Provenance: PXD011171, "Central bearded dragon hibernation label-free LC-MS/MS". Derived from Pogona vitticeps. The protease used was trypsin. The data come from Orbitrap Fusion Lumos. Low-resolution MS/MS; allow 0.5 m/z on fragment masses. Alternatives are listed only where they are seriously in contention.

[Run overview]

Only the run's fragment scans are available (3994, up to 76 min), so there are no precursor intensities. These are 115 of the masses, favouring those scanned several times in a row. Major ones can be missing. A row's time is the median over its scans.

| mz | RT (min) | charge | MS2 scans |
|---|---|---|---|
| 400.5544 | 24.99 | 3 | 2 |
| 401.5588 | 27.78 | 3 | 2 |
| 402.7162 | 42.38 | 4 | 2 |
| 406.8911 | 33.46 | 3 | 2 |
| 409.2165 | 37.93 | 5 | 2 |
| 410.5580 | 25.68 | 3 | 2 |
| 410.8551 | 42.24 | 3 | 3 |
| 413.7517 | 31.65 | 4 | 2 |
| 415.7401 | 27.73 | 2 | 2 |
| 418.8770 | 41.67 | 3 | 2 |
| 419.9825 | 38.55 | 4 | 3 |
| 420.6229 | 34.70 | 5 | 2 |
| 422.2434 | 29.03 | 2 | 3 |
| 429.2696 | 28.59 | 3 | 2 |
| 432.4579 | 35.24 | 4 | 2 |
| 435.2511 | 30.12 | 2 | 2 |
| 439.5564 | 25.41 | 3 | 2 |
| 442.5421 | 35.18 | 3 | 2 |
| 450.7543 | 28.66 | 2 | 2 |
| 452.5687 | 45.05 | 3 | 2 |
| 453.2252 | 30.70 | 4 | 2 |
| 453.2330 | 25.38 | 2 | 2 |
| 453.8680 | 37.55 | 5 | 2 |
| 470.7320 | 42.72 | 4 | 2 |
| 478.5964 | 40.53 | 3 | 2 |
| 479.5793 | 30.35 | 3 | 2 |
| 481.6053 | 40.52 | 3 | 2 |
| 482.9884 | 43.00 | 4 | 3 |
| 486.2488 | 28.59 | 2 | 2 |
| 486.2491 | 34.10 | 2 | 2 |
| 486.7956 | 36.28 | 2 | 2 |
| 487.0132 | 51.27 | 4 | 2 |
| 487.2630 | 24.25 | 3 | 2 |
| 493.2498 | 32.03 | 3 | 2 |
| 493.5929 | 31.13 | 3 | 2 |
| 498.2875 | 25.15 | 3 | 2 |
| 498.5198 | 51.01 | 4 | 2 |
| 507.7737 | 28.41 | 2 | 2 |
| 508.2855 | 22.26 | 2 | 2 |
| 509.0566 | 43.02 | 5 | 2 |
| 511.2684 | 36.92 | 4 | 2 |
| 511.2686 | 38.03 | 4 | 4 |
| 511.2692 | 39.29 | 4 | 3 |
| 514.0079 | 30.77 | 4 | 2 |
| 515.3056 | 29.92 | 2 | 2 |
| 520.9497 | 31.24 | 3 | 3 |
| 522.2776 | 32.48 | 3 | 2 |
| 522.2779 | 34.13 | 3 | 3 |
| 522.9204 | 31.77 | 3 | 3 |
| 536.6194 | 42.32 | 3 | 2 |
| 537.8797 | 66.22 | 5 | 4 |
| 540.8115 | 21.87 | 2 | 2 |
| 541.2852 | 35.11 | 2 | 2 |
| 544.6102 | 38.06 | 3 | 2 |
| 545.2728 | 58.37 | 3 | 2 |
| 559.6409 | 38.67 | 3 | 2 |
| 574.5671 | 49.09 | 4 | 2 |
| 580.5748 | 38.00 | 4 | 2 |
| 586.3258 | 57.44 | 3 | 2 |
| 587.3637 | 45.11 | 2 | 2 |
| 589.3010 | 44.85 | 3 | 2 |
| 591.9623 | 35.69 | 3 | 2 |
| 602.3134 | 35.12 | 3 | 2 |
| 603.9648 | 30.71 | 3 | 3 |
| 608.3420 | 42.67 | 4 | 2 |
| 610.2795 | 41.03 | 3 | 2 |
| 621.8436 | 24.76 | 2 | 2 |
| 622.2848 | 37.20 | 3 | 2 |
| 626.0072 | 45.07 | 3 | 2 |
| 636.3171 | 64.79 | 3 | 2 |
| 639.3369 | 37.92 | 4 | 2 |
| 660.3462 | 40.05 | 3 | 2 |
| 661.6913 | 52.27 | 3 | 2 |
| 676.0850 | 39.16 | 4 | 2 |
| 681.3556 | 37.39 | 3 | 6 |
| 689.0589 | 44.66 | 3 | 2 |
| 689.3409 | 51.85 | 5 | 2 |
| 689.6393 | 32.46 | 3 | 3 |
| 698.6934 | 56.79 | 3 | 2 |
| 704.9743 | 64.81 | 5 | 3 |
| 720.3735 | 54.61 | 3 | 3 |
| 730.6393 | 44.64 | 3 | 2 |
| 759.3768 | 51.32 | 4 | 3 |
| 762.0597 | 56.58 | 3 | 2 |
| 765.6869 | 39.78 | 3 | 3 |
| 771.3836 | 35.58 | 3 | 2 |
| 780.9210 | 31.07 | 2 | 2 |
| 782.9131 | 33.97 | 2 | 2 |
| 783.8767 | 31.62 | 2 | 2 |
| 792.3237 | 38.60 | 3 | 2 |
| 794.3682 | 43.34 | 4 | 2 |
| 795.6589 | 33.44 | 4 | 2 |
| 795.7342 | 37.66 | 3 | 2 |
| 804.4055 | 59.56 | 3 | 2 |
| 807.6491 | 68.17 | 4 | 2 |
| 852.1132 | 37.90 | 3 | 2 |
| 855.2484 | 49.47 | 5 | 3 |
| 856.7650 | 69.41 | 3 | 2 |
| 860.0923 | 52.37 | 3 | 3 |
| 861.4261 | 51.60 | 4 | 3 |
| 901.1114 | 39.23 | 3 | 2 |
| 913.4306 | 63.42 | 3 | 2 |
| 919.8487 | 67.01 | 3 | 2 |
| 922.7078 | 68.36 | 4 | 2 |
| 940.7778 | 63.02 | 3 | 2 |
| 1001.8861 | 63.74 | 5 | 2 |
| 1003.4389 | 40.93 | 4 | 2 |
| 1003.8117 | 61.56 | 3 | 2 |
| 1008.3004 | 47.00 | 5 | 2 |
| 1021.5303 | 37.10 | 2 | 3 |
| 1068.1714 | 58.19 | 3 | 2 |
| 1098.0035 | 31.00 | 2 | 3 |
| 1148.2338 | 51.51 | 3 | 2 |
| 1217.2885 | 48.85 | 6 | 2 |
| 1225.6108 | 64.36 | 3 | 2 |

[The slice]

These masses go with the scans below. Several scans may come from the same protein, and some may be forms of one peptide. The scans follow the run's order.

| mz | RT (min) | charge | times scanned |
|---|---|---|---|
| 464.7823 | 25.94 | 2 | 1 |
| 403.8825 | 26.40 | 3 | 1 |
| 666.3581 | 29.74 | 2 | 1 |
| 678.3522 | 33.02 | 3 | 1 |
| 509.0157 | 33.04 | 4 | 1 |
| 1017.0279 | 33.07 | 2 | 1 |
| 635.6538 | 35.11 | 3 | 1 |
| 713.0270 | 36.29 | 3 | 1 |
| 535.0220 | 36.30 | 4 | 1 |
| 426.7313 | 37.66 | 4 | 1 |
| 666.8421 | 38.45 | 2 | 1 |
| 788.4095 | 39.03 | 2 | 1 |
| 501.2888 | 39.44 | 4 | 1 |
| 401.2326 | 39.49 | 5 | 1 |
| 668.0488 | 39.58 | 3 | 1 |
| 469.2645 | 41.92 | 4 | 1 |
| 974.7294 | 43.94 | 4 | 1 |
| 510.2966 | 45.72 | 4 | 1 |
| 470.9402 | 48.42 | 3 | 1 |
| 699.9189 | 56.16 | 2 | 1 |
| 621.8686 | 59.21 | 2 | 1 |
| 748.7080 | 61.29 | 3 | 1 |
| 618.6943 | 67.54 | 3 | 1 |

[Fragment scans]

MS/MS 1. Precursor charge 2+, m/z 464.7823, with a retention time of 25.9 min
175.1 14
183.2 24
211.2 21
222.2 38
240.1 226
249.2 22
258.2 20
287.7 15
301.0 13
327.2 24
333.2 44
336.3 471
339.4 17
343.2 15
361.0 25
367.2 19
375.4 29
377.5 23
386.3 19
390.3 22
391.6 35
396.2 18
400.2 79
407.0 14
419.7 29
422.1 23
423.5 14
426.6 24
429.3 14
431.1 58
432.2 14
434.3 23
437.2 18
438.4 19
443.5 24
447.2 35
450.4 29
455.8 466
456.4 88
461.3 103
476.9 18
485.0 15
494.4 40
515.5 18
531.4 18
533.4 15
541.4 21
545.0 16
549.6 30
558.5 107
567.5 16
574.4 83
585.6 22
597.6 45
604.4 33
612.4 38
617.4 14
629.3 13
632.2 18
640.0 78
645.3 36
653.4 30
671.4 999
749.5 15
Annotated peaks: y3 = 333.2, y4 = 461.3, y5 = 574.4, y6 = 671.4, y6++ = 336.3, b2 = 258.2, y6-H2O = 653.4, b2-H2O = 240.1, b4-H2O = 450.4, a3 = 327.2, precursor-H2O++ = 455.8
What it could be:
1. EKPLKTGR, probability 99%

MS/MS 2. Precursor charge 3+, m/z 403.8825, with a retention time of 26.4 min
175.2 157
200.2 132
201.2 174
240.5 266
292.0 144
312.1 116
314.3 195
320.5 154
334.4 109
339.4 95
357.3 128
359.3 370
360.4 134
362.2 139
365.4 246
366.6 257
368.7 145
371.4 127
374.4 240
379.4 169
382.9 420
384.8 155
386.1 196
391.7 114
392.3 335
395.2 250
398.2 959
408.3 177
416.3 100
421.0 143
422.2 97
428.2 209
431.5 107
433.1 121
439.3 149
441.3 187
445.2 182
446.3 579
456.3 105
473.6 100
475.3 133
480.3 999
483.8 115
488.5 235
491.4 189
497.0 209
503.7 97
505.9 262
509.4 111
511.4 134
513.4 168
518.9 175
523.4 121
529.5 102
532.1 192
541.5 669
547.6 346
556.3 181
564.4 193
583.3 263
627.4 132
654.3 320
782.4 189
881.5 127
Annotated peaks: y1 = 175.2, y3 = 359.3, y4 = 446.3, y5 = 583.3, y6 = 654.3, y7 = 782.4, y7++ = 391.7, y8 = 881.5, y8++ = 441.3, y9++ = 505.9, y10++ = 541.5, b2 = 200.2, b4 = 428.2, b5 = 556.3, b6 = 627.4, b6++ = 314.3, b7++ = 382.9, precursor-H2O+++ = 398.2
What it could be:
1. KAEVQAHSPSR, probability 99%

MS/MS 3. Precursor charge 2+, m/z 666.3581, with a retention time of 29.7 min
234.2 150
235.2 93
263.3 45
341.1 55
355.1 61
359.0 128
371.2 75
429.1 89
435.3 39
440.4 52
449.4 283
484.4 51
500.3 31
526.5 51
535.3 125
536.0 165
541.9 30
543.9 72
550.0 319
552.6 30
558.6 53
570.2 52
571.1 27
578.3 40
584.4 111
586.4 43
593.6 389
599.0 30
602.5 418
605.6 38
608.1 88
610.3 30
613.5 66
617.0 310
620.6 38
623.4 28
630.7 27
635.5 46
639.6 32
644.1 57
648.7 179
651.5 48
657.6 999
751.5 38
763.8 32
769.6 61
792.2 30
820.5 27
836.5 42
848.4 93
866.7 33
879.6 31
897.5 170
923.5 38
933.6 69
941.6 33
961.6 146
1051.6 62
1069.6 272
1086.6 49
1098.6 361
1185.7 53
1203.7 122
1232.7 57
Annotated peaks: y2 = 234.2, y3 = 371.2, y4 = 484.4, y6 = 769.6, y7 = 897.5, y7++ = 449.4, y9 = 1069.6, y10 = 1232.7, y10++ = 617.0, b2 = 263.3, b4 = 435.3, b7 = 848.4, b8 = 961.6, b9 = 1098.6, b9++ = 550.0, b10 = 1185.7, b10++ = 593.6, y6-H2O = 751.5, y7-H2O = 879.6, y9-H2O = 1051.6, y10-H2O++ = 608.1, b10-H2O++ = 584.4, a8 = 933.6, y9++ or a5 = 535.3, precursor-H2O++ = 657.6
What it could be:
1. VYGDKRELHSK, probability 99%

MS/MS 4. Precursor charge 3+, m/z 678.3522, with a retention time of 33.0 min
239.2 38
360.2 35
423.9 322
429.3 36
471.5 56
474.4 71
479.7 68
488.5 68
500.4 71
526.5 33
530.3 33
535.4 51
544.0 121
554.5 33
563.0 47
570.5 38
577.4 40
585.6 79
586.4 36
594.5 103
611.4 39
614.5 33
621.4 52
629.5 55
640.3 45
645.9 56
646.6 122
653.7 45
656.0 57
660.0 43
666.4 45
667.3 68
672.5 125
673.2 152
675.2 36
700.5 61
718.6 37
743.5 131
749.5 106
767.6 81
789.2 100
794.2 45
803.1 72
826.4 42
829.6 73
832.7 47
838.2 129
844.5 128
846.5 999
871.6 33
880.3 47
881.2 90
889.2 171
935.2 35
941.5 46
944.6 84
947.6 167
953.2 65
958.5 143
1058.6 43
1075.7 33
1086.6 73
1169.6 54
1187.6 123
Annotated peaks: y5 = 621.4, y7 = 749.5, y8 = 846.5, y8++ = 423.9, y9 = 947.6, y10 = 1075.7, y12++ = 645.9, y15++ = 767.6, y16++ = 803.1, y18++ = 889.2, y19++ = 953.2, b4 = 429.3, b5 = 500.4, b7 = 614.5, b8 = 743.5, b10 = 958.5, b11 = 1086.6, b11++ = 544.0, b12 = 1187.6, b12++ = 594.5, b2-H2O = 239.2, b9-H2O = 826.4, b10-NH3 = 941.5, b12-H2O = 1169.6, b9 or b17++ = 844.5, precursor-H2O+++ = 672.5
What it could be:
1. KQTAAGGETNQTPGAFKQAK, probability 99%

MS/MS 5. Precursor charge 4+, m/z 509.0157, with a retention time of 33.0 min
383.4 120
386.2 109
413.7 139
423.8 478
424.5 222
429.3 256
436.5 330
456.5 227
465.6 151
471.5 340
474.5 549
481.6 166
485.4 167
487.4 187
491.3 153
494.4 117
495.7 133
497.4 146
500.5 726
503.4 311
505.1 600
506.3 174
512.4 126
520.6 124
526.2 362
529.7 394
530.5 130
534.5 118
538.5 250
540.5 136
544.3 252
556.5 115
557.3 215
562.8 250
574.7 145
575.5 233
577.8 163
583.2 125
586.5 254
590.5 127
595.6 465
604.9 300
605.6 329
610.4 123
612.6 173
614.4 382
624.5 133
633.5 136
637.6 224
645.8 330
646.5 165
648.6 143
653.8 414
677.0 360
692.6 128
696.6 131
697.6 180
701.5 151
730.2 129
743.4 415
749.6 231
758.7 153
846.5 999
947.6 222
The same neutral mass as scan 4, at another charge and at about the same time. Recurring here: scan 4's b5, b7, b8, y7, y8, y8++, y9 and y12++.
Annotated peaks: y6 = 692.6, y7 = 749.6, y8 = 846.5, y8++ = 423.8, y9 = 947.6, y10++ = 538.5, y11++ = 595.6, y12++ = 645.8, b4 = 429.3, b5 = 500.5, b6 = 557.3, b7 = 614.4, b8 = 743.4, y4 or y9++ = 474.5
What it could be:
1. KQTAAGGETNQTPGAFKQAK, probability 99%

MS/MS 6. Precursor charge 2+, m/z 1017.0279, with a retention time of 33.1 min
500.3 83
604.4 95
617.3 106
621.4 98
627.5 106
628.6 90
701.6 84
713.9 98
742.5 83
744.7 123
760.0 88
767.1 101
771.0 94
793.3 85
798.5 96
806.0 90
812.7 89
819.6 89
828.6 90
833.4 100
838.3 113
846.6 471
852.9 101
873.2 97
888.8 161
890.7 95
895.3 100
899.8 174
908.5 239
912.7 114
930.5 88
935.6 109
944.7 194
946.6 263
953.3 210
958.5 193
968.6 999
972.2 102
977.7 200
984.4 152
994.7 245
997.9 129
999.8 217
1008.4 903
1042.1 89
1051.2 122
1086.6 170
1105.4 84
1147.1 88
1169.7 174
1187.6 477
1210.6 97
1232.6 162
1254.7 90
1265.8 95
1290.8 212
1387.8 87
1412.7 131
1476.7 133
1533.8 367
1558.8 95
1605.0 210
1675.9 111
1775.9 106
The same neutral mass as scan 4, in a different charge state and at about the same time. Shared peaks include scan 4's b5, b10, b11, b12, y5 and y8.
Annotated peaks: y5 = 621.4, y8 = 846.6, y12 = 1290.8, y14 = 1476.7, y15 = 1533.8, y16 = 1605.0, y17 = 1675.9, b5 = 500.3, b10 = 958.5, b11 = 1086.6, b12 = 1187.6, b15 = 1412.7, b18++ = 908.5, y5-NH3 = 604.4, y8-H2O = 828.6, b12-H2O = 1169.7, y9-NH3 or a10 = 930.5, precursor-H2O++ = 1008.4
What it could be:
1. KQTAAGGETNQTPGAFKQAK, probability 99%

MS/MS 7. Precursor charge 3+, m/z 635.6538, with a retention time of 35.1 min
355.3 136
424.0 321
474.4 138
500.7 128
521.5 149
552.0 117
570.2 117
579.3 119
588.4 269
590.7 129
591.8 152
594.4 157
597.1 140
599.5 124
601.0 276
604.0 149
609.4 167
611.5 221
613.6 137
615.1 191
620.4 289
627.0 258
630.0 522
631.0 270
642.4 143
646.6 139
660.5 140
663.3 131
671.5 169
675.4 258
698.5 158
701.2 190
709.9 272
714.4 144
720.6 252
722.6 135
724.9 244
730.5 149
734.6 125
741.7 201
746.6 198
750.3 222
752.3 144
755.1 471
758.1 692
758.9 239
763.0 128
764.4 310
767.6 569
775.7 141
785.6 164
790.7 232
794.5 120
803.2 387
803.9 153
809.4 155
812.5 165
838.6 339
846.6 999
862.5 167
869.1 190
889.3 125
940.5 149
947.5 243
Relative to scan 5, the neutral mass is about 128.09 Da lighter. Recurring here: that scan's y8, y8++ and y9.
Annotated peaks: y8 = 846.6, y8++ = 424.0, y9 = 947.5, y15++ = 767.6, y16++ = 803.2, y17++ = 838.6, y4 or y9++ = 474.4, precursor-H2O+++ = 630.0
What it could be:
1. QTAAGGETNQTPGAFKQAK, probability 99%

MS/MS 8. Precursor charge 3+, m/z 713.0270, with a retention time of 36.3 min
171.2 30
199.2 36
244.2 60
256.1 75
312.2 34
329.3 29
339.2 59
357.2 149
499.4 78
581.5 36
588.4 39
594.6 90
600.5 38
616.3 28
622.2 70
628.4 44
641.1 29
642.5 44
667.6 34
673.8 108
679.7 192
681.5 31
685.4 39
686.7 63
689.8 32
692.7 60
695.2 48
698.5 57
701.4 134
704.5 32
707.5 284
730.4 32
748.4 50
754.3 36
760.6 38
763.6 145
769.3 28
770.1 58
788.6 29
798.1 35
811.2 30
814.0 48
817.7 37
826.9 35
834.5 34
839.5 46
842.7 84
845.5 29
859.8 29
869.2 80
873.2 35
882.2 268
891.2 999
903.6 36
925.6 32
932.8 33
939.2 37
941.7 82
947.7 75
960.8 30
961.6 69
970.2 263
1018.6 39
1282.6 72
Annotated peaks: y2 = 244.2, y5 = 499.4, y6 = 600.5, y8 = 834.5, y14++ = 763.6, y15++ = 814.0, y16++ = 842.7, y17++ = 891.2, y17+++ = 594.6, y18++ = 941.7, y19++ = 970.2, y20+++ = 679.7, b2 = 199.2, b3 = 256.1, b4 = 357.2, b19++ = 947.7, y17-H2O++ = 882.2, b4-H2O = 339.2, a2 = 171.2, y20-H2O+++ or y20-NH3+++ = 673.8, precursor-H2O+++ = 707.5
What it could be:
1. TPGTPGTPSYSRTPHTPGTPK, probability 99%

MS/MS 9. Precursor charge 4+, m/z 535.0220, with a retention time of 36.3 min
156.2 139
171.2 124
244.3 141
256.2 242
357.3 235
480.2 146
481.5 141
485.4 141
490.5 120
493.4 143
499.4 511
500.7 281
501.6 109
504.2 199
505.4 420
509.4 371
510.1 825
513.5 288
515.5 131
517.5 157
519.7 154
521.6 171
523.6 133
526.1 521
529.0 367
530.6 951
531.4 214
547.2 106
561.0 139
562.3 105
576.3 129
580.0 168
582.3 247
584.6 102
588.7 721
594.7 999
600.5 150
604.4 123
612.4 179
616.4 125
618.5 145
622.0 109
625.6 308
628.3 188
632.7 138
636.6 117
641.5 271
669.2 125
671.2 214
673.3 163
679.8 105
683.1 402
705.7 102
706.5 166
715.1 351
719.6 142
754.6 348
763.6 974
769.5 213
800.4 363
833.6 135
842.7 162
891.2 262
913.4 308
Same neutral mass as scan 8, in a different charge state and at about the same time. Recurring here: scan 8's b4, y2, y5, y6, y14++, y16++, y17++ and y17+++.
Annotated peaks: y2 = 244.3, y5 = 499.4, y6 = 600.5, y13++ = 715.1, y14++ = 763.6, y14+++ = 509.4, y16++ = 842.7, y16+++ = 562.3, y17++ = 891.2, y17+++ = 594.7, b3 = 256.2, b4 = 357.3, b7 = 612.4, b15++ = 769.5, b6-H2O = 493.4, a2 = 171.2, precursor-H2O++++ = 530.6
What it could be:
1. TPGTPGTPSYSRTPHTPGTPK, probability 99%

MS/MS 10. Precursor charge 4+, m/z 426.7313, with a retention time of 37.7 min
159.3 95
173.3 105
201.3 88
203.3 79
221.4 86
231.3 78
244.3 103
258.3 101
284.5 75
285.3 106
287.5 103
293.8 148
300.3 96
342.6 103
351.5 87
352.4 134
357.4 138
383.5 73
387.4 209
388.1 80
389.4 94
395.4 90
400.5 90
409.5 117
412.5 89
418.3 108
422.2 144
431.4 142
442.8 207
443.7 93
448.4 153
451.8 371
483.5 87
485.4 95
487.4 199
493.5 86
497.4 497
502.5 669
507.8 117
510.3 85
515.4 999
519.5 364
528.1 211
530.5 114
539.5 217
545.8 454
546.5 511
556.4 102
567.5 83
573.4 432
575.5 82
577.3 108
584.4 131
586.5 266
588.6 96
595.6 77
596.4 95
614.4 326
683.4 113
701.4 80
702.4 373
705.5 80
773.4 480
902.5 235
Annotated peaks: y3 = 431.4, y5 = 573.4, y5++ = 287.5, y6 = 702.4, y7 = 773.4, y8 = 902.5, y8++ = 451.8, y10++ = 545.8, y11++ = 595.6, b2 = 244.3, b3 = 357.4, b5 = 515.4, b5++ = 258.3, b6 = 614.4, b7++ = 351.5, y2-H2O = 285.3, y5-NH3 = 556.4, b5-H2O = 497.4, b6-H2O = 596.4, b7-H2O = 683.4, y4 or y9++ = 502.5, a6 or y11-H2O++ = 586.5
What it could be:
1. SRLASVSTEAEAAQRK, probability 99%

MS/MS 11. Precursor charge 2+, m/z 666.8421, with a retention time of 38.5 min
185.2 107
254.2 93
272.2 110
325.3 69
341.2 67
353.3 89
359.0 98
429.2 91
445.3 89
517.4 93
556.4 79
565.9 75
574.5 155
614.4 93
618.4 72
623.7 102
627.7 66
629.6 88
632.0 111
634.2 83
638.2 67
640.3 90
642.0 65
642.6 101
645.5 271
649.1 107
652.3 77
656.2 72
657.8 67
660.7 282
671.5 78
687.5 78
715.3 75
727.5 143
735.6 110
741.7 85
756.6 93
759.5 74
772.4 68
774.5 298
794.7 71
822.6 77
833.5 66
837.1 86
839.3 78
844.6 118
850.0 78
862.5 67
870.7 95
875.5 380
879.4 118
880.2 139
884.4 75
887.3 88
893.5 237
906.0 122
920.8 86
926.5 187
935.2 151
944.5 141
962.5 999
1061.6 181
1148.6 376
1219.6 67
Annotated peaks: y4 = 445.3, y5 = 574.5, y6 = 645.5, y7 = 774.5, y8 = 875.5, y9 = 962.5, y10 = 1061.6, y11 = 1148.6, y12 = 1219.6, b2 = 185.2, b3 = 272.2, b8 = 759.5, y5-H2O = 556.4, y9-H2O = 944.5, y11-H2O++ = 565.9, b3-H2O = 254.2, b4-H2O = 353.3, precursor-H2O++ = 657.8
What it could be:
1. LASVSTEAEAAQR, probability 99%

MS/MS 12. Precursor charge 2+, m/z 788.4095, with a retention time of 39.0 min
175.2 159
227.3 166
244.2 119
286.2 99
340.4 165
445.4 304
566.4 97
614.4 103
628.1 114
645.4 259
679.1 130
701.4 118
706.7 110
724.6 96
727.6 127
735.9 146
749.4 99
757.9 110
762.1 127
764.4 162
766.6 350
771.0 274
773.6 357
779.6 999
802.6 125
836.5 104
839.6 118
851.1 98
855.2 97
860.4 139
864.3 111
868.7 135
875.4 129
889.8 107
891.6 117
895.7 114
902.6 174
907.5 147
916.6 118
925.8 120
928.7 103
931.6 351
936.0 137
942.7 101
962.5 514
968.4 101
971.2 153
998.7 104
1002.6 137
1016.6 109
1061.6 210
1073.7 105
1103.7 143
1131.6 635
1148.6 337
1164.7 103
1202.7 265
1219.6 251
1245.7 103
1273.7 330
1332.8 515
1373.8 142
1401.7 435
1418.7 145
Relative to scan 10, this peptide measures about 128.09 Da lighter. The peaks in common include scan 10's b2 and b6. Moved by the same mass: that scan's y5 to 445.4 (y4 here), y7 to 645.4 (y6 here).
Annotated peaks: y1 = 175.2, y4 = 445.4, y6 = 645.4, y8 = 875.4, y9 = 962.5, y10 = 1061.6, y11 = 1148.6, y12 = 1219.6, y13 = 1332.8, b2 = 244.2, b6 = 614.4, b7 = 701.4, b8 = 802.6, b9 = 931.6, b10 = 1002.6, b11 = 1131.6, b12 = 1202.7, b13 = 1273.7, b14 = 1401.7, y2-NH3 = 286.2, b2-NH3 = 227.3, a13 = 1245.7, a14 = 1373.8, precursor-H2O++ = 779.6
What it could be:
1. SRLASVSTEAEAAQR, probability 99%

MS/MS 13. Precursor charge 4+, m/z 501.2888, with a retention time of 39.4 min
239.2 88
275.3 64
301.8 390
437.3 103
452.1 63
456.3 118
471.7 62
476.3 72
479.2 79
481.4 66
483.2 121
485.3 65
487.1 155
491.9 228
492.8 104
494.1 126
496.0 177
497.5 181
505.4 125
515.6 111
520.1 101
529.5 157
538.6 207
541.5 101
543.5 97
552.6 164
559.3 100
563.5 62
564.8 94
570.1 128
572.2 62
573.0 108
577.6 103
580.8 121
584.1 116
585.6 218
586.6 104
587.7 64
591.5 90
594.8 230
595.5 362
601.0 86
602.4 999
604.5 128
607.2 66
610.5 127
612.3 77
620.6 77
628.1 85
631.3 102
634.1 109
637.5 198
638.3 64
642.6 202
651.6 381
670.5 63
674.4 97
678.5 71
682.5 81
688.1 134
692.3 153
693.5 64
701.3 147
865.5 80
Annotated peaks: y2 = 275.3, y4 = 505.4, y5 = 602.4, y5++ = 301.8, y10++ = 543.5, b4 = 437.3, b6 = 591.5, b7 = 692.3, b11++ = 538.6, b12++ = 594.8, b13++ = 651.6, b7-H2O = 674.4, y6 or b14++ = 701.3
What it could be:
1. TPHTPGTPKSAILVPTEKK, probability 99%

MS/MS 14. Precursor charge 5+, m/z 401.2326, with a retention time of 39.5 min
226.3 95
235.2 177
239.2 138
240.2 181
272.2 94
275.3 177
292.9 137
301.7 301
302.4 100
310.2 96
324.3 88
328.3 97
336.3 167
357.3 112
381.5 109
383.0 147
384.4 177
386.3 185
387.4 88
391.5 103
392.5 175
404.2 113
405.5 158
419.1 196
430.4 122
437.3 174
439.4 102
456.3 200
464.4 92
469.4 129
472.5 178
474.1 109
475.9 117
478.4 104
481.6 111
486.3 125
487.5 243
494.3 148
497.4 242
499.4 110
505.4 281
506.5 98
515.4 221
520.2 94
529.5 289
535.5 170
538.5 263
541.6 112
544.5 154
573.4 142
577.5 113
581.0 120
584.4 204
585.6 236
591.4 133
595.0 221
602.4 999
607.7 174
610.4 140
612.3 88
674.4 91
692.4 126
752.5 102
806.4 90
The same neutral mass as scan 13, in a different charge state and at about the same time. The peaks in common include scan 13's b6, b7, b11++, b12++, y2, y4, y5 and y5++.
Annotated peaks: y2 = 275.3, y4 = 505.4, y5 = 602.4, y5++ = 301.7, y11++ = 607.7, b3 = 336.3, b4 = 437.3, b6 = 591.4, b7 = 692.4, b11++ = 538.5, b12++ = 595.0, y5-H2O = 584.4, b6-H2O = 573.4, b7-H2O = 674.4, y4 isotope = 506.5
What it could be:
1. TPHTPGTPKSAILVPTEKK, probability 99%

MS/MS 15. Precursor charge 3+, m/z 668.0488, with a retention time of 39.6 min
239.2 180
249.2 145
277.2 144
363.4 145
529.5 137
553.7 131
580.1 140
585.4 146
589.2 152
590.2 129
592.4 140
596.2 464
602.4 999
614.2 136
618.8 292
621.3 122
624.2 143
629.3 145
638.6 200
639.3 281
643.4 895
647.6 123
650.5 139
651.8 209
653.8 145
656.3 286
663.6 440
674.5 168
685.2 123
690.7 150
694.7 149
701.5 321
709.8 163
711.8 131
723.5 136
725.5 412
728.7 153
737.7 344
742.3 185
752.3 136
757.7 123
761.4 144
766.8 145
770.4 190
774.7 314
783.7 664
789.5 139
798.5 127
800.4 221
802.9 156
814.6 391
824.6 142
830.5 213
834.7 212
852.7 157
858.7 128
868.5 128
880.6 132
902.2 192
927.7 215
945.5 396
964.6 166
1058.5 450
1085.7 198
Annotated peaks: y5 = 602.4, y6 = 701.5, y7 = 814.6, y8 = 927.7, y10 = 1085.7, y12++ = 656.3, y15++ = 783.7, b8 = 789.5, y5-NH3 = 585.4, a8 = 761.4
What it could be:
1. TPHTPGTPKSAILVPTEKK, probability 99%

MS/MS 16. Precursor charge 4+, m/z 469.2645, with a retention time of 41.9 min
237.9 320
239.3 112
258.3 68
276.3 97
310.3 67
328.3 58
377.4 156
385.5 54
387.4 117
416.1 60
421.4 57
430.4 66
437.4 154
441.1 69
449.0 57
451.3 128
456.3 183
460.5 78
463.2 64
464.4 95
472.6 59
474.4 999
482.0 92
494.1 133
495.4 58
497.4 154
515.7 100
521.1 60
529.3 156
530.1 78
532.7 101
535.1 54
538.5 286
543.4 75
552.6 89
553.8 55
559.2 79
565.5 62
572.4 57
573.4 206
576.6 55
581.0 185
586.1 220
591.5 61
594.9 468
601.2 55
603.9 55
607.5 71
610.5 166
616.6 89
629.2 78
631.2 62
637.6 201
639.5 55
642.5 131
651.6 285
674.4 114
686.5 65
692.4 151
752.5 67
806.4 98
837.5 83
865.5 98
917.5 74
Compared with scan 15, the neutral mass is about 128.10 Da lighter. Moved by the same mass: scan 15's y5 to 474.4 (y4 here), y6 to 573.4 (y5 here), y7 to 686.5 (y6 here).
Annotated peaks: y2 = 276.3, y3 = 377.4, y4 = 474.4, y4++ = 237.9, y5 = 573.4, y6 = 686.5, y10++ = 543.4, b4 = 437.4, b7 = 692.4, b9 = 917.5, b11++ = 538.5, b12++ = 594.9, b13++ = 651.6, y2-H2O = 258.3, y4-H2O = 456.3, b7-H2O = 674.4, b12-H2O++ or y17-H2O+++ = 586.1, y12++ or b13-H2O++ = 642.5
What it could be:
1. TPHTPGTPKSAILVPTEK, probability 99%

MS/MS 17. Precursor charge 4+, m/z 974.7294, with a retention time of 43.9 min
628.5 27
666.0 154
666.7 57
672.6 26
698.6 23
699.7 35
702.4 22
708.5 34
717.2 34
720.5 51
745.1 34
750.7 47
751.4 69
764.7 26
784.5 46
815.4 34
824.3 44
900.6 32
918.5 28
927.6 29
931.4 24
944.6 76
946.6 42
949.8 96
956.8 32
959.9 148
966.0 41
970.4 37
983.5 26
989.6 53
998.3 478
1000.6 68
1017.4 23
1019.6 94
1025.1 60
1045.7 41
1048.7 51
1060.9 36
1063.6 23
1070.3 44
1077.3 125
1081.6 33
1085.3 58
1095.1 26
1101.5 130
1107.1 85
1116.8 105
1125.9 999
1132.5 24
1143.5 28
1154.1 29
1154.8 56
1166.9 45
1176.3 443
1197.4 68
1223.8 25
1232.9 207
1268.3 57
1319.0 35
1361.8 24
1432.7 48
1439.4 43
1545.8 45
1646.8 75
Annotated peaks: y18++ = 949.8, y19++ = 998.3, y21++ = 1077.3, y22++ = 1125.9, y23++ = 1176.3, y24++ = 1232.9, y25++ = 1268.3, y29++ = 1439.4, y29+++ = 959.9, b8 = 720.5, b10 = 918.5, b11 = 1019.6, b15 = 1361.8, b16 = 1432.7, b17 = 1545.8, b18 = 1646.8, y11-H2O = 1101.5
What it could be:
1. TGKSGTSTPTTPGSTAITPGTPPSYSSRTPGTPGTPSYSR, probability 90%

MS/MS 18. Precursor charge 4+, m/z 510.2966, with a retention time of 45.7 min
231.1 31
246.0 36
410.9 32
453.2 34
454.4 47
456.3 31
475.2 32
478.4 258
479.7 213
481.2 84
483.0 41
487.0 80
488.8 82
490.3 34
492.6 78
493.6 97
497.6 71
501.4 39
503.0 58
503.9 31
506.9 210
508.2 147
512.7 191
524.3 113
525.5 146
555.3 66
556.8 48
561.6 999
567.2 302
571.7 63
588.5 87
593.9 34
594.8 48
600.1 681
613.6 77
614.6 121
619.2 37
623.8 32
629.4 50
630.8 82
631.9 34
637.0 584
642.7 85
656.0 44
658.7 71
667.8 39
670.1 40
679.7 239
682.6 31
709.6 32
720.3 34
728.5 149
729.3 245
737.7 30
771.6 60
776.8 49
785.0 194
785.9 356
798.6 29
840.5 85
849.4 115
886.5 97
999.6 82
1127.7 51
Annotated peaks: y7 = 771.6, y8 = 886.5, y9 = 999.6, y10 = 1127.7, y13++ = 728.5, y14++ = 785.0, y15++ = 849.4, b9++ = 456.3
What it could be:
1. GGQVQIVTKKIDLSHVTSK, probability 90%

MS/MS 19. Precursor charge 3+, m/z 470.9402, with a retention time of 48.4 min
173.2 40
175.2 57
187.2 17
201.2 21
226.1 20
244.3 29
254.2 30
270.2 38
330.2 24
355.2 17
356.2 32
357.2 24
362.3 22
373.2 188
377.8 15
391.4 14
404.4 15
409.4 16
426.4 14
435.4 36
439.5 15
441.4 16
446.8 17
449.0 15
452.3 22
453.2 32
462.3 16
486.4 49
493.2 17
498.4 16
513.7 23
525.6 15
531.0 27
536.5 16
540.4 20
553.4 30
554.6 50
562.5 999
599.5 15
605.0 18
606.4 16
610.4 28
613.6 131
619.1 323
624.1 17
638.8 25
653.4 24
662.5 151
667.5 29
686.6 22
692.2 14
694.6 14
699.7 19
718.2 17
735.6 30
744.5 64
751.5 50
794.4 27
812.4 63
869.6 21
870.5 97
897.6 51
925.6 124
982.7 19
Annotated peaks: y3 = 373.2, y4 = 486.4, y6 = 686.6, y8 = 870.5, y10++ = 562.5, y12++ = 662.5, b8 = 812.4, b9 = 925.6, y10-H2O++ = 553.4, b3-H2O = 270.2, y11++ or b12++ = 619.1
What it could be:
1. SSLPRPSSIIPTR, probability 99%

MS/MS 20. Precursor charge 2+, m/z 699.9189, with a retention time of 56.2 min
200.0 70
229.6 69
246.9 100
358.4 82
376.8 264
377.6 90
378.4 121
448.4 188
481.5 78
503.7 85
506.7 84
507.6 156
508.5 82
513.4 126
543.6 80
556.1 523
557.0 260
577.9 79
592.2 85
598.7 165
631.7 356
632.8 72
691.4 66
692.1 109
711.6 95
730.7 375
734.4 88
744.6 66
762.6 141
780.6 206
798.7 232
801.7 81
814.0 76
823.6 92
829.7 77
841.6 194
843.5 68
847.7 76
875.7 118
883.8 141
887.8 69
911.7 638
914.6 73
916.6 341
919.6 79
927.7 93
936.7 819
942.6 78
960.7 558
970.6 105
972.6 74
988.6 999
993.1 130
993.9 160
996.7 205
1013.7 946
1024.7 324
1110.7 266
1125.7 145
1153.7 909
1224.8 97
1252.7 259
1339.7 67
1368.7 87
Annotated peaks: y7 = 801.7, y8 = 916.6, b7 = 711.6, b8 = 798.7, b9 = 911.7, b10 = 1024.7, b11 = 1153.7, b12 = 1252.7, y3-NH3 = 358.4, y9-NH3 = 970.6, b8-H2O = 780.6, a10 = 996.7, a11 = 1125.7, y12-H2O or a12 = 1224.8
What it could be:
1. RGVVADLSLIEVK, probability 99%

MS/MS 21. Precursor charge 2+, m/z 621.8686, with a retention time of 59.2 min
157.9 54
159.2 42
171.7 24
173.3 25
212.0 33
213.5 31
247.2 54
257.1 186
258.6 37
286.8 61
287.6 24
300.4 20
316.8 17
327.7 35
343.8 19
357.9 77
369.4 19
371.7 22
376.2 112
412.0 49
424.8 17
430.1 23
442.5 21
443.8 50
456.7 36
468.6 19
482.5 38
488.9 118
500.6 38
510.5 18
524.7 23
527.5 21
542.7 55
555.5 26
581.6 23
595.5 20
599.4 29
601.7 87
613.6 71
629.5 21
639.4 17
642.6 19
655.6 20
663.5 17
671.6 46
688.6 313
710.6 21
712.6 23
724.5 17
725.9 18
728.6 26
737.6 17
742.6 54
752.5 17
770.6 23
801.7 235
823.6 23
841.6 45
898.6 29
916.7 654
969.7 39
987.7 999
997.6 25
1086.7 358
Compared with scan 20, this peptide measures about 156.10 Da lighter. The peaks in common include scan 20's y7 and y8. Moved by the same mass: that scan's b7 to 555.5 (b6 here), b11 to 997.6 (b10 here).
Annotated peaks: y5 = 601.7, y6 = 688.6, y7 = 801.7, y8 = 916.7, y9 = 987.7, y10 = 1086.7, b5 = 442.5, b6 = 555.5, b10 = 997.6, y6-NH3 = 671.6, y8-H2O = 898.6
What it could be:
1. GVVADLSLIEVK, probability 99%

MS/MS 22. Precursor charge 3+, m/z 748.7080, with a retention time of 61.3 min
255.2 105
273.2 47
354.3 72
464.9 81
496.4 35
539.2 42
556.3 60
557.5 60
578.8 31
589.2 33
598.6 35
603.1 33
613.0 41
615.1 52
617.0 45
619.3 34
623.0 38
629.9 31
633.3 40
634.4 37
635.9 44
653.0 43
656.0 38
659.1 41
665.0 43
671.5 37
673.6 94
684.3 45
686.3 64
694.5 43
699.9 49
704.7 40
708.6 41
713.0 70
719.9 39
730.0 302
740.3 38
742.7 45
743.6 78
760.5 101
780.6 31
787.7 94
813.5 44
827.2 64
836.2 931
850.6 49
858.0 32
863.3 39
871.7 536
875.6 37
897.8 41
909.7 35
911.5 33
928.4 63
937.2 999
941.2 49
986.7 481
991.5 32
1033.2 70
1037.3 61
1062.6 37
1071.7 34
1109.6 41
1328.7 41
Annotated peaks: y7 = 760.5, y8 = 875.6, y12++ = 673.6, y13++ = 730.0, y14++ = 787.7, y15++ = 836.2, y16++ = 871.7, y17++ = 937.2, y18++ = 986.7, b3 = 273.2, b3-H2O = 255.2, b4-H2O = 354.3, b6-H2O = 556.3
What it could be:
1. NGTVMAPDLPEMLDLAGTRSR, probability 99%

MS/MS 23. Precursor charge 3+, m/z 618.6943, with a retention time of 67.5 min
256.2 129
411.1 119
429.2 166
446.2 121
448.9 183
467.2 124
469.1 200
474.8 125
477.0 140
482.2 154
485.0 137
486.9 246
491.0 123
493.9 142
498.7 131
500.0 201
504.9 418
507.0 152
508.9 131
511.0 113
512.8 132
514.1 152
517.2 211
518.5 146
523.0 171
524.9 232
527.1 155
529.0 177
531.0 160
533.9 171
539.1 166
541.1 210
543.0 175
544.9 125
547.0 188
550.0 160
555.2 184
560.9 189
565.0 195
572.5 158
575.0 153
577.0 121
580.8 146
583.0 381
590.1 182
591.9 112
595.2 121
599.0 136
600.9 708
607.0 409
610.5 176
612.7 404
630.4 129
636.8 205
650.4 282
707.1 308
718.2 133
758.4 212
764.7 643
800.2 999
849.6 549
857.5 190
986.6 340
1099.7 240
Annotated peaks: y4 = 446.2, y5 = 517.2, y6 = 630.4, y7 = 758.4, y8 = 857.5, y9 = 986.6, y9++ = 493.9, y10 = 1099.7, y11++ = 607.0, y12++ = 650.4, y13++ = 707.1, y14++ = 764.7, y15++ = 800.2, y16++ = 849.6, b3 = 256.2, y4-NH3 or y8++ = 429.2
What it could be:
1. GVVADLSLIEVKLAAAER, probability 99%

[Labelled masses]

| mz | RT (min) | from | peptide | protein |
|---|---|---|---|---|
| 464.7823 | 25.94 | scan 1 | EKPLKTGR | MAP2 |
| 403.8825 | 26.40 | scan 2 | KAEVQAHSPSR | MAP2 |
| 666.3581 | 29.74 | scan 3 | VYGDKRELHSK | MAP2 |
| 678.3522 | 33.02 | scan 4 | KQTAAGGETNQTPGAFKQAK | MAP2 |
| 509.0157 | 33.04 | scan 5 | KQTAAGGETNQTPGAFKQAK | MAP2 |
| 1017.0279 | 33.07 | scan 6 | KQTAAGGETNQTPGAFKQAK | MAP2 |
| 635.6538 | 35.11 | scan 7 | QTAAGGETNQTPGAFKQAK | MAP2 |
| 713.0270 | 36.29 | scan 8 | TPGTPGTPSYSRTPHTPGTPK | MAP2 |
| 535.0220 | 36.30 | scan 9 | TPGTPGTPSYSRTPHTPGTPK | MAP2 |
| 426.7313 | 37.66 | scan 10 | SRLASVSTEAEAAQRK | MAP2 |
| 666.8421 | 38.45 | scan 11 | LASVSTEAEAAQR | MAP2 |
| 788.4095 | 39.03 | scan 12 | SRLASVSTEAEAAQR | MAP2 |
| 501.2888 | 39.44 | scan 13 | TPHTPGTPKSAILVPTEKK | MAP2 |
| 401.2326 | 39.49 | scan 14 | TPHTPGTPKSAILVPTEKK | MAP2 |
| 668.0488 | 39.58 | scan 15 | TPHTPGTPKSAILVPTEKK | MAP2 |
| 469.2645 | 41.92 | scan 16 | TPHTPGTPKSAILVPTEK | MAP2 |
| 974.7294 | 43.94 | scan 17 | TGKSGTSTPTTPGSTAITPGTPPSYSSRTPGTPGTPSYSR | MAP2 |
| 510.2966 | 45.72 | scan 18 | GGQVQIVTKKIDLSHVTSK | a variant or close relative of MAP2 |
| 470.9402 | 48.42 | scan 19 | SSLPRPSSIIPTR | MAP2 |
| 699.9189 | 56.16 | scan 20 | RGVVADLSLIEVK | MAP2 |
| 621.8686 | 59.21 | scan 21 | GVVADLSLIEVK | MAP2 |
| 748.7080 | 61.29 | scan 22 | NGTVMAPDLPEMLDLAGTRSR | MAP2 |
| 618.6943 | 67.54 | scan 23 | GVVADLSLIEVKLAAAER | MAP2 |

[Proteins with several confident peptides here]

- Scans 1, 2, 3, 4, 5, 6, 7, 8, 9, 10, 11, 12, 13, 14, 15, 16, 17, 18, 19, 20, 21, 22 and 23: 18 peptides of Microtubule-associated protein (MAP2, A0A6J0SJ26) or of its close relatives.